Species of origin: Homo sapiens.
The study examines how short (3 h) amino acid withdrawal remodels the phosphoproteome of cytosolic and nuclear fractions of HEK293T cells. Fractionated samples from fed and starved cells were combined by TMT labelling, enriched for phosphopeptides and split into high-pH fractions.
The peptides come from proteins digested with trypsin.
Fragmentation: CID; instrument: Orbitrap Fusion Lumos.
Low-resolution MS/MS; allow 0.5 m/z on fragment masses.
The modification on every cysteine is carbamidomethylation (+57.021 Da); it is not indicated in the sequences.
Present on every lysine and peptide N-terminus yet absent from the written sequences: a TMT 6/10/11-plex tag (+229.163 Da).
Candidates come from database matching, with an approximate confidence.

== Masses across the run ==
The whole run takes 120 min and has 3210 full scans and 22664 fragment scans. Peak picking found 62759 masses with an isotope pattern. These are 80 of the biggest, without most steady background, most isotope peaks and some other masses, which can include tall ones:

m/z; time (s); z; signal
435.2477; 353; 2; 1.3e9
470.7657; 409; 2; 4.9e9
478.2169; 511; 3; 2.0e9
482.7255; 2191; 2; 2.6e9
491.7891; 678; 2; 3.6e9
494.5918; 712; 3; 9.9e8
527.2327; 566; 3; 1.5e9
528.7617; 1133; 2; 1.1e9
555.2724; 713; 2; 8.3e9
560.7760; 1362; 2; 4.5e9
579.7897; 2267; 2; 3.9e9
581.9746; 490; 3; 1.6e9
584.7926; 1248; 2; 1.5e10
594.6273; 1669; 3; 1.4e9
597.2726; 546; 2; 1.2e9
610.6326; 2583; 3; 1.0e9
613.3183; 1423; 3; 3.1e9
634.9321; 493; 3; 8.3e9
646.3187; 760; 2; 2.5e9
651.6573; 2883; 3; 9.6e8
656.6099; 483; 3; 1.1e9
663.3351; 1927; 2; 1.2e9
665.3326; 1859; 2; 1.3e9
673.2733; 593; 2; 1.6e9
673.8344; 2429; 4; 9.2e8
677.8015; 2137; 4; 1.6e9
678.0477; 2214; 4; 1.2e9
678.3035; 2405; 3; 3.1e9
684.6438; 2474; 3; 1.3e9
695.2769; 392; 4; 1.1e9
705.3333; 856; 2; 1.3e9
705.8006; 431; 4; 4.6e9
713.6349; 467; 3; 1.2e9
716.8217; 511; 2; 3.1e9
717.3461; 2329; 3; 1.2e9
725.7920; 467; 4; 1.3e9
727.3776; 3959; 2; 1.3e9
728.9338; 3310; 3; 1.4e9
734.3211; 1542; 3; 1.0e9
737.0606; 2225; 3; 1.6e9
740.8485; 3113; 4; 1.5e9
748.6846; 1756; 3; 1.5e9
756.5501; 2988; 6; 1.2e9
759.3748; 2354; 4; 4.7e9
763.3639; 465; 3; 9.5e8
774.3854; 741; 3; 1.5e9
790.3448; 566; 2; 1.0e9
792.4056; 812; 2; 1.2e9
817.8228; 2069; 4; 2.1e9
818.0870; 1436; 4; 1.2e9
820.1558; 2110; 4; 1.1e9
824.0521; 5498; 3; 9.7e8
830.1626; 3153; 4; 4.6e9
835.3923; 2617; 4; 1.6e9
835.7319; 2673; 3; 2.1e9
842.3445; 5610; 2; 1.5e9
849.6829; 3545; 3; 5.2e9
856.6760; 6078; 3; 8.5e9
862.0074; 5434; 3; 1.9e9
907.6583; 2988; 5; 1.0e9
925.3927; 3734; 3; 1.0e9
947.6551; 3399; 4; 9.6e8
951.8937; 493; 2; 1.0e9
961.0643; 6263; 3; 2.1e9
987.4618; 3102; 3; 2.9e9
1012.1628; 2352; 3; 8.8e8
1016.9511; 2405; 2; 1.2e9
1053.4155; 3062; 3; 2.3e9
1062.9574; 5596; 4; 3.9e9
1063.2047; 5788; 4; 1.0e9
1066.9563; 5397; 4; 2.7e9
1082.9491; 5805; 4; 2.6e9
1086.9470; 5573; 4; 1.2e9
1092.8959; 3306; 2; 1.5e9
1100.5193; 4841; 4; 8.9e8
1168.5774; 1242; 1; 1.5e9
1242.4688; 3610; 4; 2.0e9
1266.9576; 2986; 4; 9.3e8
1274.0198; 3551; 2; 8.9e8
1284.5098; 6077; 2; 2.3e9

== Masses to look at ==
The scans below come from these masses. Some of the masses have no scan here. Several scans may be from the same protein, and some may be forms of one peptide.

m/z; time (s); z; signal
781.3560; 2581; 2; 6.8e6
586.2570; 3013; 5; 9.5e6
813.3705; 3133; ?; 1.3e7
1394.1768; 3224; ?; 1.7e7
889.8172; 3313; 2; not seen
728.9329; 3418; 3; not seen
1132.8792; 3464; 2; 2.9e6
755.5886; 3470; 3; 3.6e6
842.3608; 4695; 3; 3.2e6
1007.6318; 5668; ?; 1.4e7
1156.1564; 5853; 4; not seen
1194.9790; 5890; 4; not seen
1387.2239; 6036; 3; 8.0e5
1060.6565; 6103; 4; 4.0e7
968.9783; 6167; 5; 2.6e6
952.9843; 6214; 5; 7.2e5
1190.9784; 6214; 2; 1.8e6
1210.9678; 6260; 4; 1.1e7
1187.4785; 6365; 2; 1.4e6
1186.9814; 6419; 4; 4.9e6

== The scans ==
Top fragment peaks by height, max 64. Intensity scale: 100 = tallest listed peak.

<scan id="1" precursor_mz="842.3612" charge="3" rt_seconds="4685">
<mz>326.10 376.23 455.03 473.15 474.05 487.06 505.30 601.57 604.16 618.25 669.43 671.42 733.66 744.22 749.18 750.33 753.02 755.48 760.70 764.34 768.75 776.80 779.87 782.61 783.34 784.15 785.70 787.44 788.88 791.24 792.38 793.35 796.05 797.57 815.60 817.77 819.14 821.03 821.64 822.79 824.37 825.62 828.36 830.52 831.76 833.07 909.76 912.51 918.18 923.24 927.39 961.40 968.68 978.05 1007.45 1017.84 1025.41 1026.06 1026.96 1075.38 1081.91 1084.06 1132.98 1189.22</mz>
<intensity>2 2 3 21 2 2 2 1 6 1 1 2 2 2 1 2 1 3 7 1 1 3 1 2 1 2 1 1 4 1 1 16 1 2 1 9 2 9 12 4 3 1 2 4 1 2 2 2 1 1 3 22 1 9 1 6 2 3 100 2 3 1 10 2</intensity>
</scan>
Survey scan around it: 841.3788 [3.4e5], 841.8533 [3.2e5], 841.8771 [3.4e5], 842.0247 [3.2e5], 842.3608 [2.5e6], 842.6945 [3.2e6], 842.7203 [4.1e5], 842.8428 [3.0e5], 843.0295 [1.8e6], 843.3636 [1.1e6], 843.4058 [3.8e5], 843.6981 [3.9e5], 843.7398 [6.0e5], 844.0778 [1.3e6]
Rank 1: FSEDSQDS[Phospho]DDEKMPDLE
Probability: 0.90
Lower-ranked matches: FSEDS[Phospho]QDSDDEKMPDLE, probability 0.05
Protein: a variant or close relative of Prostaglandin E synthase 3 (PTGES3, Q15185)
Peak labels for the leading candidate: {"1026.96": "b13^2+", "961.40": "y6 or b12^2+", "473.15": "y4", "1132.98": "b15^2+", "978.05": "b13-98^2+", "604.16": "y5", "1017.84": "b13-18^2+", "1026.06": "y16-98^2+", "455.03": "y4-18", "474.05": "y4 iso1", "744.22": "y10^2+", "782.61": "b11^2+", "376.23": "y3", "733.66": "b11-98^2+"}

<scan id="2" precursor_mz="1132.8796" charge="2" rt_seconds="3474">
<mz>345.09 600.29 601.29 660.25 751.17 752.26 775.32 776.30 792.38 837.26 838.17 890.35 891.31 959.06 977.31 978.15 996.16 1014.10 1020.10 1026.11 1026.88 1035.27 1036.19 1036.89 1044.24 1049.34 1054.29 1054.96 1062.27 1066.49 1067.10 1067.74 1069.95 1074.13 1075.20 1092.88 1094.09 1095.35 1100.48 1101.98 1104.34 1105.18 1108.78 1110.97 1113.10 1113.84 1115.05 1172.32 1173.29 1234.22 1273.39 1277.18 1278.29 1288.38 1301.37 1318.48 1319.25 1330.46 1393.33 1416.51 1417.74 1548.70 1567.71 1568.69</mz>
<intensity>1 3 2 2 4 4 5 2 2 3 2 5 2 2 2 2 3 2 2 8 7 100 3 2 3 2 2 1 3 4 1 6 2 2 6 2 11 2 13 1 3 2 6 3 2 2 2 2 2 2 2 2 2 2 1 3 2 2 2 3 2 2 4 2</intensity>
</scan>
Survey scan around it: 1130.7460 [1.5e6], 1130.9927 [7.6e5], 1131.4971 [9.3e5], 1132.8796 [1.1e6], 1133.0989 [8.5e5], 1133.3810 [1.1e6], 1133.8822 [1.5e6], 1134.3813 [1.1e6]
Rank 1: DWEDDS[Phospho]DEDMS[Phospho]NFDR
Probability: 0.90
Protein: Prostaglandin E synthase 3 (PTGES3, Q15185)
Peak labels: {"1075.20": "y8-18", "775.32": "b4", "890.35": "b5", "751.17": "y6-98", "1416.51": "b9", "1318.48": "b9-98", "891.31": "b5 iso1", "776.30": "b4 iso1"}

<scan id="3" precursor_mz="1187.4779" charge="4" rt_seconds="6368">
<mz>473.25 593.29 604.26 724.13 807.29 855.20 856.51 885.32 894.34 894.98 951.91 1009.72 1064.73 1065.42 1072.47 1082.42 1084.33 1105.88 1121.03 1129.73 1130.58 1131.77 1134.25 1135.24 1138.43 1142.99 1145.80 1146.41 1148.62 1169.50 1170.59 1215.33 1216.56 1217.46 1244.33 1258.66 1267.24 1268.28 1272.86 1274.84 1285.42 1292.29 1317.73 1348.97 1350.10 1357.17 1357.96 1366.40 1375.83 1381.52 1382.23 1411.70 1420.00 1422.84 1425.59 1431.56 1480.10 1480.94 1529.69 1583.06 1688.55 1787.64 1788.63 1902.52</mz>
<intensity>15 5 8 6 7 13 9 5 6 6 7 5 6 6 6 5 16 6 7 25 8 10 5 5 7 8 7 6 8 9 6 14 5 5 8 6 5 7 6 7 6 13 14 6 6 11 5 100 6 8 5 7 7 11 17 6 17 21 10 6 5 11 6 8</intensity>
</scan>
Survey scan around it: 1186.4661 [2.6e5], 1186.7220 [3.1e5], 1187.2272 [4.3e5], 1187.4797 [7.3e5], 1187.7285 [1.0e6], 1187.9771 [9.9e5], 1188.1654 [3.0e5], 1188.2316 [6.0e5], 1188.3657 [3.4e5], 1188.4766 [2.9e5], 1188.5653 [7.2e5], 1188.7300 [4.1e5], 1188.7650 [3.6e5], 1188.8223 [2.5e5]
Rank 1: FSEMMNN[Deamidated]MGGDEDVDLPEVDGADDDS[Phospho]QDSDDEKMPDLE picked at isotope +1
Probability: 0.55
Lower-ranked matches: FSEMMN[Deamidated]NMGGDEDVDLPEVDGADDDS[Phospho]QDSDDEKMPDLE picked at isotope +1, probability 0.30
Protein: Prostaglandin E synthase 3 (PTGES3, Q15185)
Peak labels for the leading candidate: {"1366.40": "y22^2+", "1480.94": "y25-98^2+", "1480.10": "y24^2+", "1084.33": "b7", "473.25": "y4", "1317.73": "y21^2+", "1215.33": "b8", "1292.29": "b22^2+", "855.20": "b5", "1357.17": "y22-18^2+", "1787.64": "b14", "1422.84": "y23^2+", "1529.69": "y25^2+", "604.26": "y5", "1902.52": "b15", "1145.80": "y18^2+", "1788.63": "b14 iso1", "724.13": "b4", "1350.10": "b23^2+", "1072.47": "y7-18", "593.29": "b3"}

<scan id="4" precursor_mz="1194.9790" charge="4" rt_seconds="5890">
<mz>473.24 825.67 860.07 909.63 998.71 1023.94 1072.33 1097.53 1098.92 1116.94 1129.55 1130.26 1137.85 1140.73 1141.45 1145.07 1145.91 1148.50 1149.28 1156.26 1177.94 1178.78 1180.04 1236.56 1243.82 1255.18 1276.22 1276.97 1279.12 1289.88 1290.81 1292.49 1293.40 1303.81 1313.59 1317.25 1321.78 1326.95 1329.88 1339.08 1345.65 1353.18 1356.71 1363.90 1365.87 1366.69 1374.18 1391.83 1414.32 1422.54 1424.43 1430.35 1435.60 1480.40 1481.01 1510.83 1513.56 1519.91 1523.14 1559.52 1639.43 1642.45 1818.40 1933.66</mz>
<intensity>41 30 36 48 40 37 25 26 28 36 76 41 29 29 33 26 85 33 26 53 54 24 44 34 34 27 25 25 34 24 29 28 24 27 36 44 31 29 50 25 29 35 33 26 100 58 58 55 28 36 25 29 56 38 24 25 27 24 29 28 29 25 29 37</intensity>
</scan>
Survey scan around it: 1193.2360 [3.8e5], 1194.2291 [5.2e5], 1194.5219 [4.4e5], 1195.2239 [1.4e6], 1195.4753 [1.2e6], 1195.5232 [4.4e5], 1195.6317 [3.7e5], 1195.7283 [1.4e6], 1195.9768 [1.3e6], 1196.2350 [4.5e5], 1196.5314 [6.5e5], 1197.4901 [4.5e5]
Rank 1: FSEM[Oxidation]M[Oxidation]NNMGGDEDVDLPEVDGADDDS[Phospho]QDSDDEKMPDLE
Probability: 0.35
Lower-ranked matches: FSEM[Oxidation]MNNM[Oxidation]GGDEDVDLPEVDGADDDS[Phospho]QDSDDEKMPDLE, probability 0.20; FSEMM[Oxidation]NNM[Oxidation]GGDEDVDLPEVDGADDDS[Phospho]QDSDDEKMPDLE, probability 0.20; FSEM[Oxidation]MNNM[Oxidation]GGDEDVDLPEVDGADDDSQDS[Phospho]DDEKMPDLE, probability 0.15
Protein: Prostaglandin E synthase 3 (PTGES3, Q15185)
Peak labels for the leading candidate: {"1365.87": "b23^2+ or y22^2+", "1145.91": "y18^2+", "1317.25": "y22-98^2+ or y21^2+", "473.24": "y4", "1480.40": "y24^2+ or b25^2+", "1933.66": "b15", "1422.54": "y23^2+", "1243.82": "b20^2+", "1356.71": "b23-18^2+", "1097.53": "b7-18"}

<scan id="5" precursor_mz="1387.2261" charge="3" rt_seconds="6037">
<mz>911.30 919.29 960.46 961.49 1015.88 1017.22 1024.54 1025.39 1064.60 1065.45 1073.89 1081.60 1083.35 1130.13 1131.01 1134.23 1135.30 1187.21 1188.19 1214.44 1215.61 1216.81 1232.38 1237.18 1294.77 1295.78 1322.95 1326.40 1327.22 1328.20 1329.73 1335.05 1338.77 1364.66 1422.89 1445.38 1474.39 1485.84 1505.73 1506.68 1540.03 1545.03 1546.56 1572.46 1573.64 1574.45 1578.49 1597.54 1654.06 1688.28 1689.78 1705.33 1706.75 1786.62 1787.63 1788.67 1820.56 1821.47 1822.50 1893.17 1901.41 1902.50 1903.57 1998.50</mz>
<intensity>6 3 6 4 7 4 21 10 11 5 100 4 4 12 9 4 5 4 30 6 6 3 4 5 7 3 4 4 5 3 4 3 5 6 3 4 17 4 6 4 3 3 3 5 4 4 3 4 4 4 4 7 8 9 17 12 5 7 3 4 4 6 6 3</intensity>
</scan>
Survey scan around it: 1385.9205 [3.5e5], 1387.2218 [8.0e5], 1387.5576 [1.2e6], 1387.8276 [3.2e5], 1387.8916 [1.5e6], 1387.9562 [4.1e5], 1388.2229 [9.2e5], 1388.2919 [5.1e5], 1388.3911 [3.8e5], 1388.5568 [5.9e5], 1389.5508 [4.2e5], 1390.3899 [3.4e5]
Rank 1: FSEMMNNMGGDEDVDLPEVDGADDDSQDS[Phospho]DDEK
Probability: 0.50
Lower-ranked matches: FSEMMNNMGGDEDVDLPEVDGADDDS[Phospho]QDSDDEK, probability 0.40
Protein: Prostaglandin E synthase 3 (PTGES3, Q15185)
Peak labels for the leading candidate: {"1073.89": "y17^2+", "1188.19": "y20-98^2+", "1024.54": "y17-98^2+ or y16^2+", "1130.13": "y18^2+", "1064.60": "y17-18^2+", "1786.62": "b14", "1572.46": "b12", "1237.18": "y20^2+", "1820.56": "y14", "1232.38": "y8", "1573.64": "b12 iso1", "1083.35": "b7", "1017.22": "y6", "919.29": "y6-98"}

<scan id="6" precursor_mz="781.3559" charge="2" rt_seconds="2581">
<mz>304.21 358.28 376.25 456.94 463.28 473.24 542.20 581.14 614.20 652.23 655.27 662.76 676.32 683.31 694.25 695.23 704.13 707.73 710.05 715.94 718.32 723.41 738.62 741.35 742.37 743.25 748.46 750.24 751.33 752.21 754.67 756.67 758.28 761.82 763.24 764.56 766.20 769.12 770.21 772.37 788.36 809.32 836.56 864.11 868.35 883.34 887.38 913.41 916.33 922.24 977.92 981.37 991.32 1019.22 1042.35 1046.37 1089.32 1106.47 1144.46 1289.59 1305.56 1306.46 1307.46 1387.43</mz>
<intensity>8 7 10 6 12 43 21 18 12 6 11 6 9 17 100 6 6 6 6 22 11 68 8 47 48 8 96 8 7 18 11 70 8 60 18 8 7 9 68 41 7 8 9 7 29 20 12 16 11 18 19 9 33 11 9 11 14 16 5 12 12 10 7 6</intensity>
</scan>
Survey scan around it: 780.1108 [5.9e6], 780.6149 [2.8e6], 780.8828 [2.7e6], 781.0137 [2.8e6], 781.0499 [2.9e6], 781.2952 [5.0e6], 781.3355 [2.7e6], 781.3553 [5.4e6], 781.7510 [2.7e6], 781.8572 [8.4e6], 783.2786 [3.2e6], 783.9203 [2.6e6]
Rank 1: QDS[Phospho]LDIYNER
Probability: 0.99
Protein: Striatin-interacting protein 2 (STRIP2, Q9ULQ0)
Peak labels: {"694.25": "y5", "770.21": "b5-98", "473.24": "b2", "772.37": "prec-18^2+", "991.32": "y8-98", "868.35": "b5", "542.20": "b3-98", "883.34": "b6-98", "922.24": "y7", "581.14": "y4", "1106.47": "y9-98", "1089.32": "y8", "1289.59": "b9-98", "655.27": "b4-98", "1046.37": "b7-98", "676.32": "y5-18", "981.37": "b6", "304.21": "y2", "809.32": "y6", "358.28": "b1", "695.23": "y5 iso1", "1387.43": "b9", "1144.46": "b7"}

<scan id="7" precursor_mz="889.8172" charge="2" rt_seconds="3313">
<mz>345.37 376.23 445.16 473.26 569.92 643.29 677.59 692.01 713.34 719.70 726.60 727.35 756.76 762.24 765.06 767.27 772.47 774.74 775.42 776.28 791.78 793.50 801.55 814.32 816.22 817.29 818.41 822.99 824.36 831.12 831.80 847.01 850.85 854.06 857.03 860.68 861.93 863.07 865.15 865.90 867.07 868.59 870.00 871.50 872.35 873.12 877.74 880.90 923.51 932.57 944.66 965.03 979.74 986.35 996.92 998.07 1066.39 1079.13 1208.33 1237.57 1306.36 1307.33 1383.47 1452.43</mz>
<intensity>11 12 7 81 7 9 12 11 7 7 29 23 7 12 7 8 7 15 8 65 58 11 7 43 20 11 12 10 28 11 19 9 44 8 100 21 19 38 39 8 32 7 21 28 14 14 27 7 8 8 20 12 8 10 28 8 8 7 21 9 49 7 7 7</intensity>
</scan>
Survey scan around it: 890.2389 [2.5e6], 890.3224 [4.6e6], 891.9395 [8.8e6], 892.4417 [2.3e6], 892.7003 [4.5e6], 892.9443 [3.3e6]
Rank 1: unidentified

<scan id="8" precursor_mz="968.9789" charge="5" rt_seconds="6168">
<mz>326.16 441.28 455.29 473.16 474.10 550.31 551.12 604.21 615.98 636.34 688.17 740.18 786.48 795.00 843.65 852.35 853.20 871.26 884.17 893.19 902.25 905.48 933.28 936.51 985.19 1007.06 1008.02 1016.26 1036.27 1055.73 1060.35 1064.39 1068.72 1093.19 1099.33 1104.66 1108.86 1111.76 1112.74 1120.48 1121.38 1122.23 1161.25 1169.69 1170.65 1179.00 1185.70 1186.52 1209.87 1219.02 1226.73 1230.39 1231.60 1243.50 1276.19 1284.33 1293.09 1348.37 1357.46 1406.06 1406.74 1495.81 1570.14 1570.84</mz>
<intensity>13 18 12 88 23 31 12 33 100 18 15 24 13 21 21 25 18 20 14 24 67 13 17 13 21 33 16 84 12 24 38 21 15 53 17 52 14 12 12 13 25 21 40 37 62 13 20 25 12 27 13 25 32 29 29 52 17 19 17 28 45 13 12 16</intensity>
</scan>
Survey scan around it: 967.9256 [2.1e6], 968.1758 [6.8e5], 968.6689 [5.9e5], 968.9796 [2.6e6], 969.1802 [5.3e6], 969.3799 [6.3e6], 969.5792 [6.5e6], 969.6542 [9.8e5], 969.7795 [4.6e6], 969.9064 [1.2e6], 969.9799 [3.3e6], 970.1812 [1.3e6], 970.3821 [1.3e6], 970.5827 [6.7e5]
Rank 1: FSEM[Oxidation]MNNMGGDEDVDLPEVDGADDDS[Phospho]QDS[Phospho]DDEKMPDLE
Probability: 0.75
Lower-ranked matches: FSEMM[Oxidation]NNMGGDEDVDLPEVDGADDDS[Phospho]QDS[Phospho]DDEKMPDLE, probability 0.10
Protein: Prostaglandin E synthase 3 (PTGES3, Q15185)
Peak labels for the leading candidate: {"615.98": "b8^2+", "473.16": "y4", "1169.69": "b19-18^2+", "1007.06": "y14^2+", "604.21": "y5", "550.31": "b7^2+", "1243.50": "y19^2+", "1406.06": "y22^2+ or b24-18^2+", "1230.39": "b8", "740.18": "b4", "474.10": "y4 iso1", "1064.39": "y15^2+ or b17^2+", "985.19": "b6", "871.26": "b5", "1293.09": "y20^2+", "1099.33": "b7", "1357.46": "y21^2+ or b23^2+", "1179.00": "b19^2+"}

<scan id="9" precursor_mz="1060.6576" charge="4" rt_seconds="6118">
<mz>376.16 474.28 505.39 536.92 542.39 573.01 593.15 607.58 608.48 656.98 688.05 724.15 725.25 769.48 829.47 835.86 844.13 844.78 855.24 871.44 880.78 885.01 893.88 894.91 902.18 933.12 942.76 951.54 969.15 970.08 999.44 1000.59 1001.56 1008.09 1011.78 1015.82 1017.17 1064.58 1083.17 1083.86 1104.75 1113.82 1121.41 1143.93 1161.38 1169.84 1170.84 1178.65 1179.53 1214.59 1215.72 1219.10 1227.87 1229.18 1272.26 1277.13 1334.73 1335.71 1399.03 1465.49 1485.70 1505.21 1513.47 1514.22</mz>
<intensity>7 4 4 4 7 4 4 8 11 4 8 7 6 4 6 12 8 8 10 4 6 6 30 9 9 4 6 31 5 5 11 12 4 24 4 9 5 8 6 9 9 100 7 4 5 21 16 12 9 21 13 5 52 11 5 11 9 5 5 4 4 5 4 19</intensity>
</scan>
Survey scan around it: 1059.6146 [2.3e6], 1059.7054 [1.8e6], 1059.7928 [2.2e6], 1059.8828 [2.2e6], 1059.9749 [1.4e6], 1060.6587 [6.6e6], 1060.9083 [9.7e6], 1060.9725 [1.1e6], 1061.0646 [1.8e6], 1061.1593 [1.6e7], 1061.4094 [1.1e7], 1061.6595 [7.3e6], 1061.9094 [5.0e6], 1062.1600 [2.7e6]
Rank 1: FSEMMNNMGGDEDVDLPEVDGADDDS[Phospho]QDS[Phospho]DDEK
Probability: 0.99
Protein: Prostaglandin E synthase 3 (PTGES3, Q15185)
Peak labels: {"1113.82": "y17^2+", "1227.87": "y19^2+ or b20^2+", "1008.09": "b16^2+", "1169.84": "y18^2+", "1214.59": "b8 or y8-98", "1178.65": "y19-98^2+", "1000.59": "y15^2+", "1277.13": "y20^2+", "855.24": "b5", "1334.73": "y21^2+", "902.18": "y5", "1015.82": "y16-98^2+", "1064.58": "y17-98^2+", "724.15": "b4", "376.16": "y1", "829.47": "y11^2+", "1399.03": "y22^2+", "1017.17": "y6", "593.15": "b3", "1513.47": "y25^2+", "505.39": "y2"}

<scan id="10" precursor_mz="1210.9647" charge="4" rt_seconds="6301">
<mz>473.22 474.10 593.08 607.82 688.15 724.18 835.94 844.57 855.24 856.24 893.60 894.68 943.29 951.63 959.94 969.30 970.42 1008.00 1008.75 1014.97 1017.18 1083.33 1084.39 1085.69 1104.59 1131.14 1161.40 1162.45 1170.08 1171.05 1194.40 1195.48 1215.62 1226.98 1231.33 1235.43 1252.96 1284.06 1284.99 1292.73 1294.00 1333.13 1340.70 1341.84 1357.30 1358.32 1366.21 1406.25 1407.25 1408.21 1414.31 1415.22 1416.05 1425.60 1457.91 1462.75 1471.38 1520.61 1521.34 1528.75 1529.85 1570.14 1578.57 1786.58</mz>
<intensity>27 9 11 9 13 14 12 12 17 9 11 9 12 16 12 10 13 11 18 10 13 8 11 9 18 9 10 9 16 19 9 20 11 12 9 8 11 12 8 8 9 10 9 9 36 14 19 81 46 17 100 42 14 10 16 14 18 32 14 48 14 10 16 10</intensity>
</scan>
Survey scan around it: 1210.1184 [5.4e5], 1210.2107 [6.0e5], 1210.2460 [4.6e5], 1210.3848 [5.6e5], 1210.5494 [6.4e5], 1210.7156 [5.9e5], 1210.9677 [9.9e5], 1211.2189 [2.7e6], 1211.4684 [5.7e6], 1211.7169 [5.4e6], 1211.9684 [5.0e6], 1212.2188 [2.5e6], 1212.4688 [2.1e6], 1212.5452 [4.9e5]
Against scan 9, the neutral mass is about 601.23 Da heavier. Recurring here: that scan's b3, b4 and b5. Shifted by that mass, divided by the ion's charge: scan 9's y17^2+ to 1414.31 (y22^2+ here).
Rank 1: FSEMMNNMGGDEDVDLPEVDGADDDS[Phospho]QDS[Phospho]DDEKM[Oxidation]PDLE
Probability: 0.85
Protein: Prostaglandin E synthase 3 (PTGES3, Q15185)
Peak labels: {"1414.31": "y22^2+", "1520.61": "y11-98", "473.22": "y4", "855.24": "b5", "724.18": "b4", "593.08": "b3", "1014.97": "y14^2+", "1161.40": "b19-18^2+", "1786.58": "b14", "969.30": "b6", "856.24": "b5 iso1", "474.10": "y4 iso1", "1083.33": "b7"}

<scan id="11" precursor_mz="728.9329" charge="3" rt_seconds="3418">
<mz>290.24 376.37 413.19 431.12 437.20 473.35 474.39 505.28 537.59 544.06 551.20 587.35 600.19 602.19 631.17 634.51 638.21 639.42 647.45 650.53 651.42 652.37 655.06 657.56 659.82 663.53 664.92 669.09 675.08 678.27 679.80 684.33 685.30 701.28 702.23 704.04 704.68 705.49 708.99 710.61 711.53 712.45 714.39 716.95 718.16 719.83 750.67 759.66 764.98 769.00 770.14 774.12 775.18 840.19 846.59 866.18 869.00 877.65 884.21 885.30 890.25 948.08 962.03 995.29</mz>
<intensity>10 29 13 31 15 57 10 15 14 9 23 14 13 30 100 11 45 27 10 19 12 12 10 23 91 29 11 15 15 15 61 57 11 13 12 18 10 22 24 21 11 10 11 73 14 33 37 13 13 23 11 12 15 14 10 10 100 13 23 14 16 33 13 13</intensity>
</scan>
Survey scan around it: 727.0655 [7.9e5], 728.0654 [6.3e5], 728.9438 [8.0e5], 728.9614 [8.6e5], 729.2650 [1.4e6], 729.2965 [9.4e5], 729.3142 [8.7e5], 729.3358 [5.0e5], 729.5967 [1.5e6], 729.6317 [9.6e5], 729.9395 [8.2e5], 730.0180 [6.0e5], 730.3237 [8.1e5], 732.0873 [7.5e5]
Rank 1: DWEDDS[Phospho]DEDMSNFDR
Probability: 0.99
Protein: Prostaglandin E synthase 3 (PTGES3, Q15185)
Peak labels: {"659.82": "b9-98^2+", "638.21": "y5", "948.08": "b13^2+", "602.19": "b8-98^2+", "551.20": "y4", "769.00": "y6 or b11-98^2+", "884.21": "y7", "890.25": "b5", "437.20": "y3", "775.18": "b4", "885.30": "y7 iso1", "537.59": "b7-98^2+", "774.12": "b10^2+"}

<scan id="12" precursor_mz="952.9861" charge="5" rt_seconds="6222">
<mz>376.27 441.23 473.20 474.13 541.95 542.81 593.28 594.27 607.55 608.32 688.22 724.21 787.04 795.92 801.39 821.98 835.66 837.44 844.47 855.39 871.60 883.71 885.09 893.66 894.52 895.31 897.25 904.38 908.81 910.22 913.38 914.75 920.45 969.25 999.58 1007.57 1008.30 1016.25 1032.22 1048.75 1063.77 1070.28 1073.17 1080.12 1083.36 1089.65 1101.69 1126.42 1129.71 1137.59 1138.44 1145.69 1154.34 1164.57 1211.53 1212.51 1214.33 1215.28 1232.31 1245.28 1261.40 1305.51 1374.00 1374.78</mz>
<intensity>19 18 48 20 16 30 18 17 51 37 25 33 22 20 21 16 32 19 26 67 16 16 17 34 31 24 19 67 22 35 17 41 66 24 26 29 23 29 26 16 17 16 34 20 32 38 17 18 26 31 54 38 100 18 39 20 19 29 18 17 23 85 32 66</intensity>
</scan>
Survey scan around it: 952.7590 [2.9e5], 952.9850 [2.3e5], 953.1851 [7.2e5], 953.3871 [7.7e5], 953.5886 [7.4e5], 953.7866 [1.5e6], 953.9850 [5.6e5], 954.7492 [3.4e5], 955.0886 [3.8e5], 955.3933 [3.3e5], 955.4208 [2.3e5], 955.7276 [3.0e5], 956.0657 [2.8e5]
Rank 1: FSEMMNNMGGDEDVDLPEVDGADDDSQDS[Phospho]DDEKM[Oxidation]PDLE
Probability: 0.50
Lower-ranked matches: FSEMMNNMGGDEDVDLPEVDGADDDS[Phospho]QDSDDEKM[Oxidation]PDLE, probability 0.40
Protein: Prostaglandin E synthase 3 (PTGES3, Q15185)
Peak labels for the leading candidate: {"855.39": "b5", "473.20": "y4", "1211.53": "y19^2+", "724.21": "b4", "1083.36": "b7", "1374.00": "y22^2+", "969.25": "b6", "1261.40": "y20^2+", "474.13": "y4 iso1", "1214.33": "b8", "376.27": "y3", "593.28": "b3"}

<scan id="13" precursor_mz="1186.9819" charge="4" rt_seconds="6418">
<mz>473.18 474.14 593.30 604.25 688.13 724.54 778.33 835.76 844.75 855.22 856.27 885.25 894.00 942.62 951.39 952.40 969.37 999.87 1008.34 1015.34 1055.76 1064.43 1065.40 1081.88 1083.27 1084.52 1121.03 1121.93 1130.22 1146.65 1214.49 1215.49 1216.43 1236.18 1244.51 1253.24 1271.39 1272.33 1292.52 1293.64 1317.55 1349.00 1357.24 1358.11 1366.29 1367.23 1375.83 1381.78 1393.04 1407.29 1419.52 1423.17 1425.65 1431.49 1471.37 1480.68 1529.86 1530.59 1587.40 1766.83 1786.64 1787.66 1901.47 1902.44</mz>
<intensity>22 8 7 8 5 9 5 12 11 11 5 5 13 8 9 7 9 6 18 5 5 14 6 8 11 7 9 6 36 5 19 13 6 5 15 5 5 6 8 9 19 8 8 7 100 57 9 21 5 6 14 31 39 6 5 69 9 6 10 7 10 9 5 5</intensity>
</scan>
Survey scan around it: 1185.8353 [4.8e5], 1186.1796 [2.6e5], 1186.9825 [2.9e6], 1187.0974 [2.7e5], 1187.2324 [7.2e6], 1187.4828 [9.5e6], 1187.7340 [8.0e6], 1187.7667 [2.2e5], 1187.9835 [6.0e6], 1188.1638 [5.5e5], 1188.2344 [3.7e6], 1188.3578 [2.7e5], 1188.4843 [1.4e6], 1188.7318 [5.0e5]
Rank 1: FSEMMNNMGGDEDVDLPEVDGADDDSQDS[Phospho]DDEKMPDLE
Probability: 0.45
Lower-ranked matches: FSEMMNNMGGDEDVDLPEVDGADDDS[Phospho]QDSDDEKMPDLE, probability 0.45
Protein: Prostaglandin E synthase 3 (PTGES3, Q15185)
Peak labels for the leading candidate: {"1366.29": "y22^2+", "1425.65": "b11-18", "473.18": "y4", "1214.49": "b8", "1317.55": "y21^2+", "894.00": "b14^2+", "1215.49": "b8 iso1", "1083.27": "b7", "855.22": "b5", "1786.64": "b14", "1587.40": "y26^2+", "951.39": "b6-18 or b15^2+", "1121.03": "b18^2+", "724.54": "b4", "1787.66": "b14 iso1", "969.37": "b6", "1529.86": "y25^2+", "1357.24": "y22-18^2+", "1081.88": "y16^2+", "604.25": "y5", "474.14": "y4 iso1", "593.30": "b3", "1407.29": "b24^2+", "1271.39": "b9", "856.27": "b5 iso1"}

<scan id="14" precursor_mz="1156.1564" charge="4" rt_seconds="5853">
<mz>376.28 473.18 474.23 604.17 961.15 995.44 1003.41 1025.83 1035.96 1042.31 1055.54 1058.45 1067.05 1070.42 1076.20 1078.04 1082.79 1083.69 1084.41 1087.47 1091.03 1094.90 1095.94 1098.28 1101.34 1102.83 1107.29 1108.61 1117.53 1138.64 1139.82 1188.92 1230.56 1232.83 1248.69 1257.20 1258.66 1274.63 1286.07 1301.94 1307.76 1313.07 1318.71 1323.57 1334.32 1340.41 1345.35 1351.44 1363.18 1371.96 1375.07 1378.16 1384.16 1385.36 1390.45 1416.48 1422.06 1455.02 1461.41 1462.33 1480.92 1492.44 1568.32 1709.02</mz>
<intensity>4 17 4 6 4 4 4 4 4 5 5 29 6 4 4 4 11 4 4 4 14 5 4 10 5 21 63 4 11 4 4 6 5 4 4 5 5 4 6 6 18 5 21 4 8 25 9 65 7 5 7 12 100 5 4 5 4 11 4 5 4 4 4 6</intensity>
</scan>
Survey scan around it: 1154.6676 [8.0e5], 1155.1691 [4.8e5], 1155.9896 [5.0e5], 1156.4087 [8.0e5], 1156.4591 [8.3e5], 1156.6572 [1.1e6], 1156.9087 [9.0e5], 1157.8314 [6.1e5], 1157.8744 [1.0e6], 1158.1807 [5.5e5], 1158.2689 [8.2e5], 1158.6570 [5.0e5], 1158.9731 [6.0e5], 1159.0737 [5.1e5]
Rank 1: DWEDDS[Phospho]DEDMS[Phospho]NFDRFS[Phospho]EDSQDS[Phospho]DDEKMPDLE
Probability: 0.25
Lower-ranked matches: DWEDDS[Phospho]DEDMS[Phospho]NFDRFSEDS[Phospho]QDS[Phospho]DDEKMPDLE, probability 0.25; DWEDDS[Phospho]DEDMSNFDRFS[Phospho]EDS[Phospho]QDS[Phospho]DDEKMPDLE, probability 0.25; DWEDDS[Phospho]DEDMS[Phospho]NFDRFS[Phospho]EDS[Phospho]QDSDDEKMPDLE, probability 0.20
Protein: a variant or close relative of Prostaglandin E synthase 3 (PTGES3, Q15185)
Peak labels for the leading candidate: {"1384.16": "b28^3+", "1351.44": "b28-98^3+", "1340.41": "b27^3+", "1307.76": "b27-98^3+", "473.18": "y4", "1378.16": "b28-18^3+ or b28-17^3+", "1455.02": "y21^2+", "1345.35": "b18^2+", "1709.02": "b24^2+", "604.17": "y5", "1416.48": "b9", "474.23": "y4 iso1", "1461.41": "b21-98^2+", "376.28": "y3"}

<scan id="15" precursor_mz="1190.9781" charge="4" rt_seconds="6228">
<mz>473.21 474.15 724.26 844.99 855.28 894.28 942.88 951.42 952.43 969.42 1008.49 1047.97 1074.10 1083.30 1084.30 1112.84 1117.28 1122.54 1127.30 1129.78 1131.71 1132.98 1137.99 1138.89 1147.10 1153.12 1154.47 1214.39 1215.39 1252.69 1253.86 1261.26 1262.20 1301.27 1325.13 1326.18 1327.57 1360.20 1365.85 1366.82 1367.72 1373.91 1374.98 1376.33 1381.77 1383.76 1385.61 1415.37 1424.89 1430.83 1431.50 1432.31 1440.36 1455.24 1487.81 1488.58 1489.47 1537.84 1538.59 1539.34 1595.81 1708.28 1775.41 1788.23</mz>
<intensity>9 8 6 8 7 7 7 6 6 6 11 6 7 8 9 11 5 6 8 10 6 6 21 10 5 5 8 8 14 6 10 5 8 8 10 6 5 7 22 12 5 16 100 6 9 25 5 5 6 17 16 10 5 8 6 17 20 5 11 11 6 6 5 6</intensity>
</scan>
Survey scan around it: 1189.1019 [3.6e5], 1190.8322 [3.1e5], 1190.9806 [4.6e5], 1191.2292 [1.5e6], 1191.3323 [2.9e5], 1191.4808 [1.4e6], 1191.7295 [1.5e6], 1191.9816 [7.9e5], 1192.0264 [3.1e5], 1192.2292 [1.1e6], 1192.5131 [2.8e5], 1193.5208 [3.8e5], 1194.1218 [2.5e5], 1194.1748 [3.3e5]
Against scan 10, the neutral mass is about 79.95 Da lighter. The peaks in common include that scan's b4, b5, b6, b7 and y4. Moved by the same mass, divided by the ion's charge: that scan's y22^2+ to 1373.91.
Rank 1: FSEMMNNMGGDEDVDLPEVDGADDDS[Phospho]QDSDDEKM[Oxidation]PDLE
Probability: 0.55
Lower-ranked matches: FSEMMNNMGGDEDVDLPEVDGADDDSQDS[Phospho]DDEKM[Oxidation]PDLE, probability 0.20; FSEMMNNM[Oxidation]GGDEDVDLPEVDGADDDSQDS[Phospho]DDEKMPDLE, probability 0.10
Protein: Prostaglandin E synthase 3 (PTGES3, Q15185)
Peak labels for the leading candidate: {"1488.58": "y24^2+ or y25-98^2+", "1430.83": "y23^2+", "1373.91": "y22^2+", "1539.34": "b26-18^2+", "1538.59": "y11", "1325.13": "y22-98^2+", "473.21": "y4", "1381.77": "y23-98^2+", "1214.39": "b8", "1083.30": "b7", "855.28": "b5", "724.26": "b4", "969.42": "b6", "1708.28": "y28-18^2+", "1261.26": "y20^2+", "1537.84": "y25^2+"}

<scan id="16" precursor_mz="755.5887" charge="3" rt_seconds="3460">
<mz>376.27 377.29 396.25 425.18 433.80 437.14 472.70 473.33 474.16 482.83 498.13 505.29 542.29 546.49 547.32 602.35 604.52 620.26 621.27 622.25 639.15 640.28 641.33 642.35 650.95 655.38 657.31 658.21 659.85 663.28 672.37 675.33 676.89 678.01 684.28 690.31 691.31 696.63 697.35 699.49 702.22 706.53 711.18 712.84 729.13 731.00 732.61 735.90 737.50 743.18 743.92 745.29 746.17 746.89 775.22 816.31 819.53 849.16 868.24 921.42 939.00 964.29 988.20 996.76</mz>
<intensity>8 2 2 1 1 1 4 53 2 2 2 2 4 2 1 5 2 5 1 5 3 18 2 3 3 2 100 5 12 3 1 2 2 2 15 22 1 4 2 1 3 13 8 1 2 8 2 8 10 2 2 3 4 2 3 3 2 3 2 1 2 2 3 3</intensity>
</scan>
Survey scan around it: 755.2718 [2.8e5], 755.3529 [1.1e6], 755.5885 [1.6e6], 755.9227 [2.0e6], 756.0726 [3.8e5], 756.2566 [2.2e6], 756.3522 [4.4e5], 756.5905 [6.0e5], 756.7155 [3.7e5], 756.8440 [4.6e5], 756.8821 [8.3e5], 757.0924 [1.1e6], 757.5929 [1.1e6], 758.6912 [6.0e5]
Rank 1: DWEDDS[Phospho]DEDMS[Phospho]NFDR
Probability: 0.99
Protein: Prostaglandin E synthase 3 (PTGES3, Q15185)
Peak labels: {"659.85": "b9-98^2+", "376.27": "y6-98^2+", "602.35": "b8-98^2+", "620.26": "y5-98", "775.22": "b4", "964.29": "y7", "621.27": "y5-98 iso1"}

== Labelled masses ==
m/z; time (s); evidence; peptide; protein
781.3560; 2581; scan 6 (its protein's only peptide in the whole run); QDS[Phospho]LDIYNER; STRIP2 (rests on one peptide)
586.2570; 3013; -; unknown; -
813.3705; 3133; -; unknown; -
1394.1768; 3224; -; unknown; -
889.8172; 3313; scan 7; unknown; -
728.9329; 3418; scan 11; DWEDDS[Phospho]DEDMSNFDR; PTGES3
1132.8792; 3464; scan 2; DWEDDS[Phospho]DEDMS[Phospho]NFDR; PTGES3
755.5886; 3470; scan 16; DWEDDS[Phospho]DEDMS[Phospho]NFDR; PTGES3
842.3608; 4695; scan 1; FSEDSQDS[Phospho]DDEKMPDLE (site uncertain); a variant or close relative of PTGES3
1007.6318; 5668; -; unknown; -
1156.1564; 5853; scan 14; DWEDDS[Phospho]DEDMS[Phospho]NFDRFS[Phospho]EDSQDS[Phospho]DDEKMPDLE (site uncertain); a variant or close relative of PTGES3
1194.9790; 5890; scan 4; FSEM[Oxidation]M[Oxidation]NNMGGDEDVDLPEVDGADDDS[Phospho]QDSDDEKMPDLE (site uncertain); PTGES3
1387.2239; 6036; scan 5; FSEMMNNMGGDEDVDLPEVDGADDDSQDS[Phospho]DDEK (site uncertain); PTGES3
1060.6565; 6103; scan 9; FSEMMNNMGGDEDVDLPEVDGADDDS[Phospho]QDS[Phospho]DDEK; PTGES3
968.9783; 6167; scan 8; FSEM[Oxidation]MNNMGGDEDVDLPEVDGADDDS[Phospho]QDS[Phospho]DDEKMPDLE (site uncertain); PTGES3
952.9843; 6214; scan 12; FSEMMNNMGGDEDVDLPEVDGADDDSQDS[Phospho]DDEKM[Oxidation]PDLE (site uncertain); PTGES3
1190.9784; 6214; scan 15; FSEMMNNMGGDEDVDLPEVDGADDDS[Phospho]QDSDDEKM[Oxidation]PDLE (site uncertain); PTGES3
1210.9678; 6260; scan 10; FSEMMNNMGGDEDVDLPEVDGADDDS[Phospho]QDS[Phospho]DDEKM[Oxidation]PDLE; PTGES3
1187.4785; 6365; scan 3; FSEMMNN[Deamidated]MGGDEDVDLPEVDGADDDS[Phospho]QDSDDEKMPDLE picked at isotope +1 (uncertain); PTGES3
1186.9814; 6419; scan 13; FSEMMNNMGGDEDVDLPEVDGADDDSQDS[Phospho]DDEKMPDLE (site uncertain); PTGES3

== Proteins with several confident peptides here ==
- Scans 1, 2, 3, 4, 5, 8, 9, 10, 11, 12, 13, 14, 15 and 16: 5 peptides of Prostaglandin E synthase 3 (PTGES3, Q15185) or of its close relatives.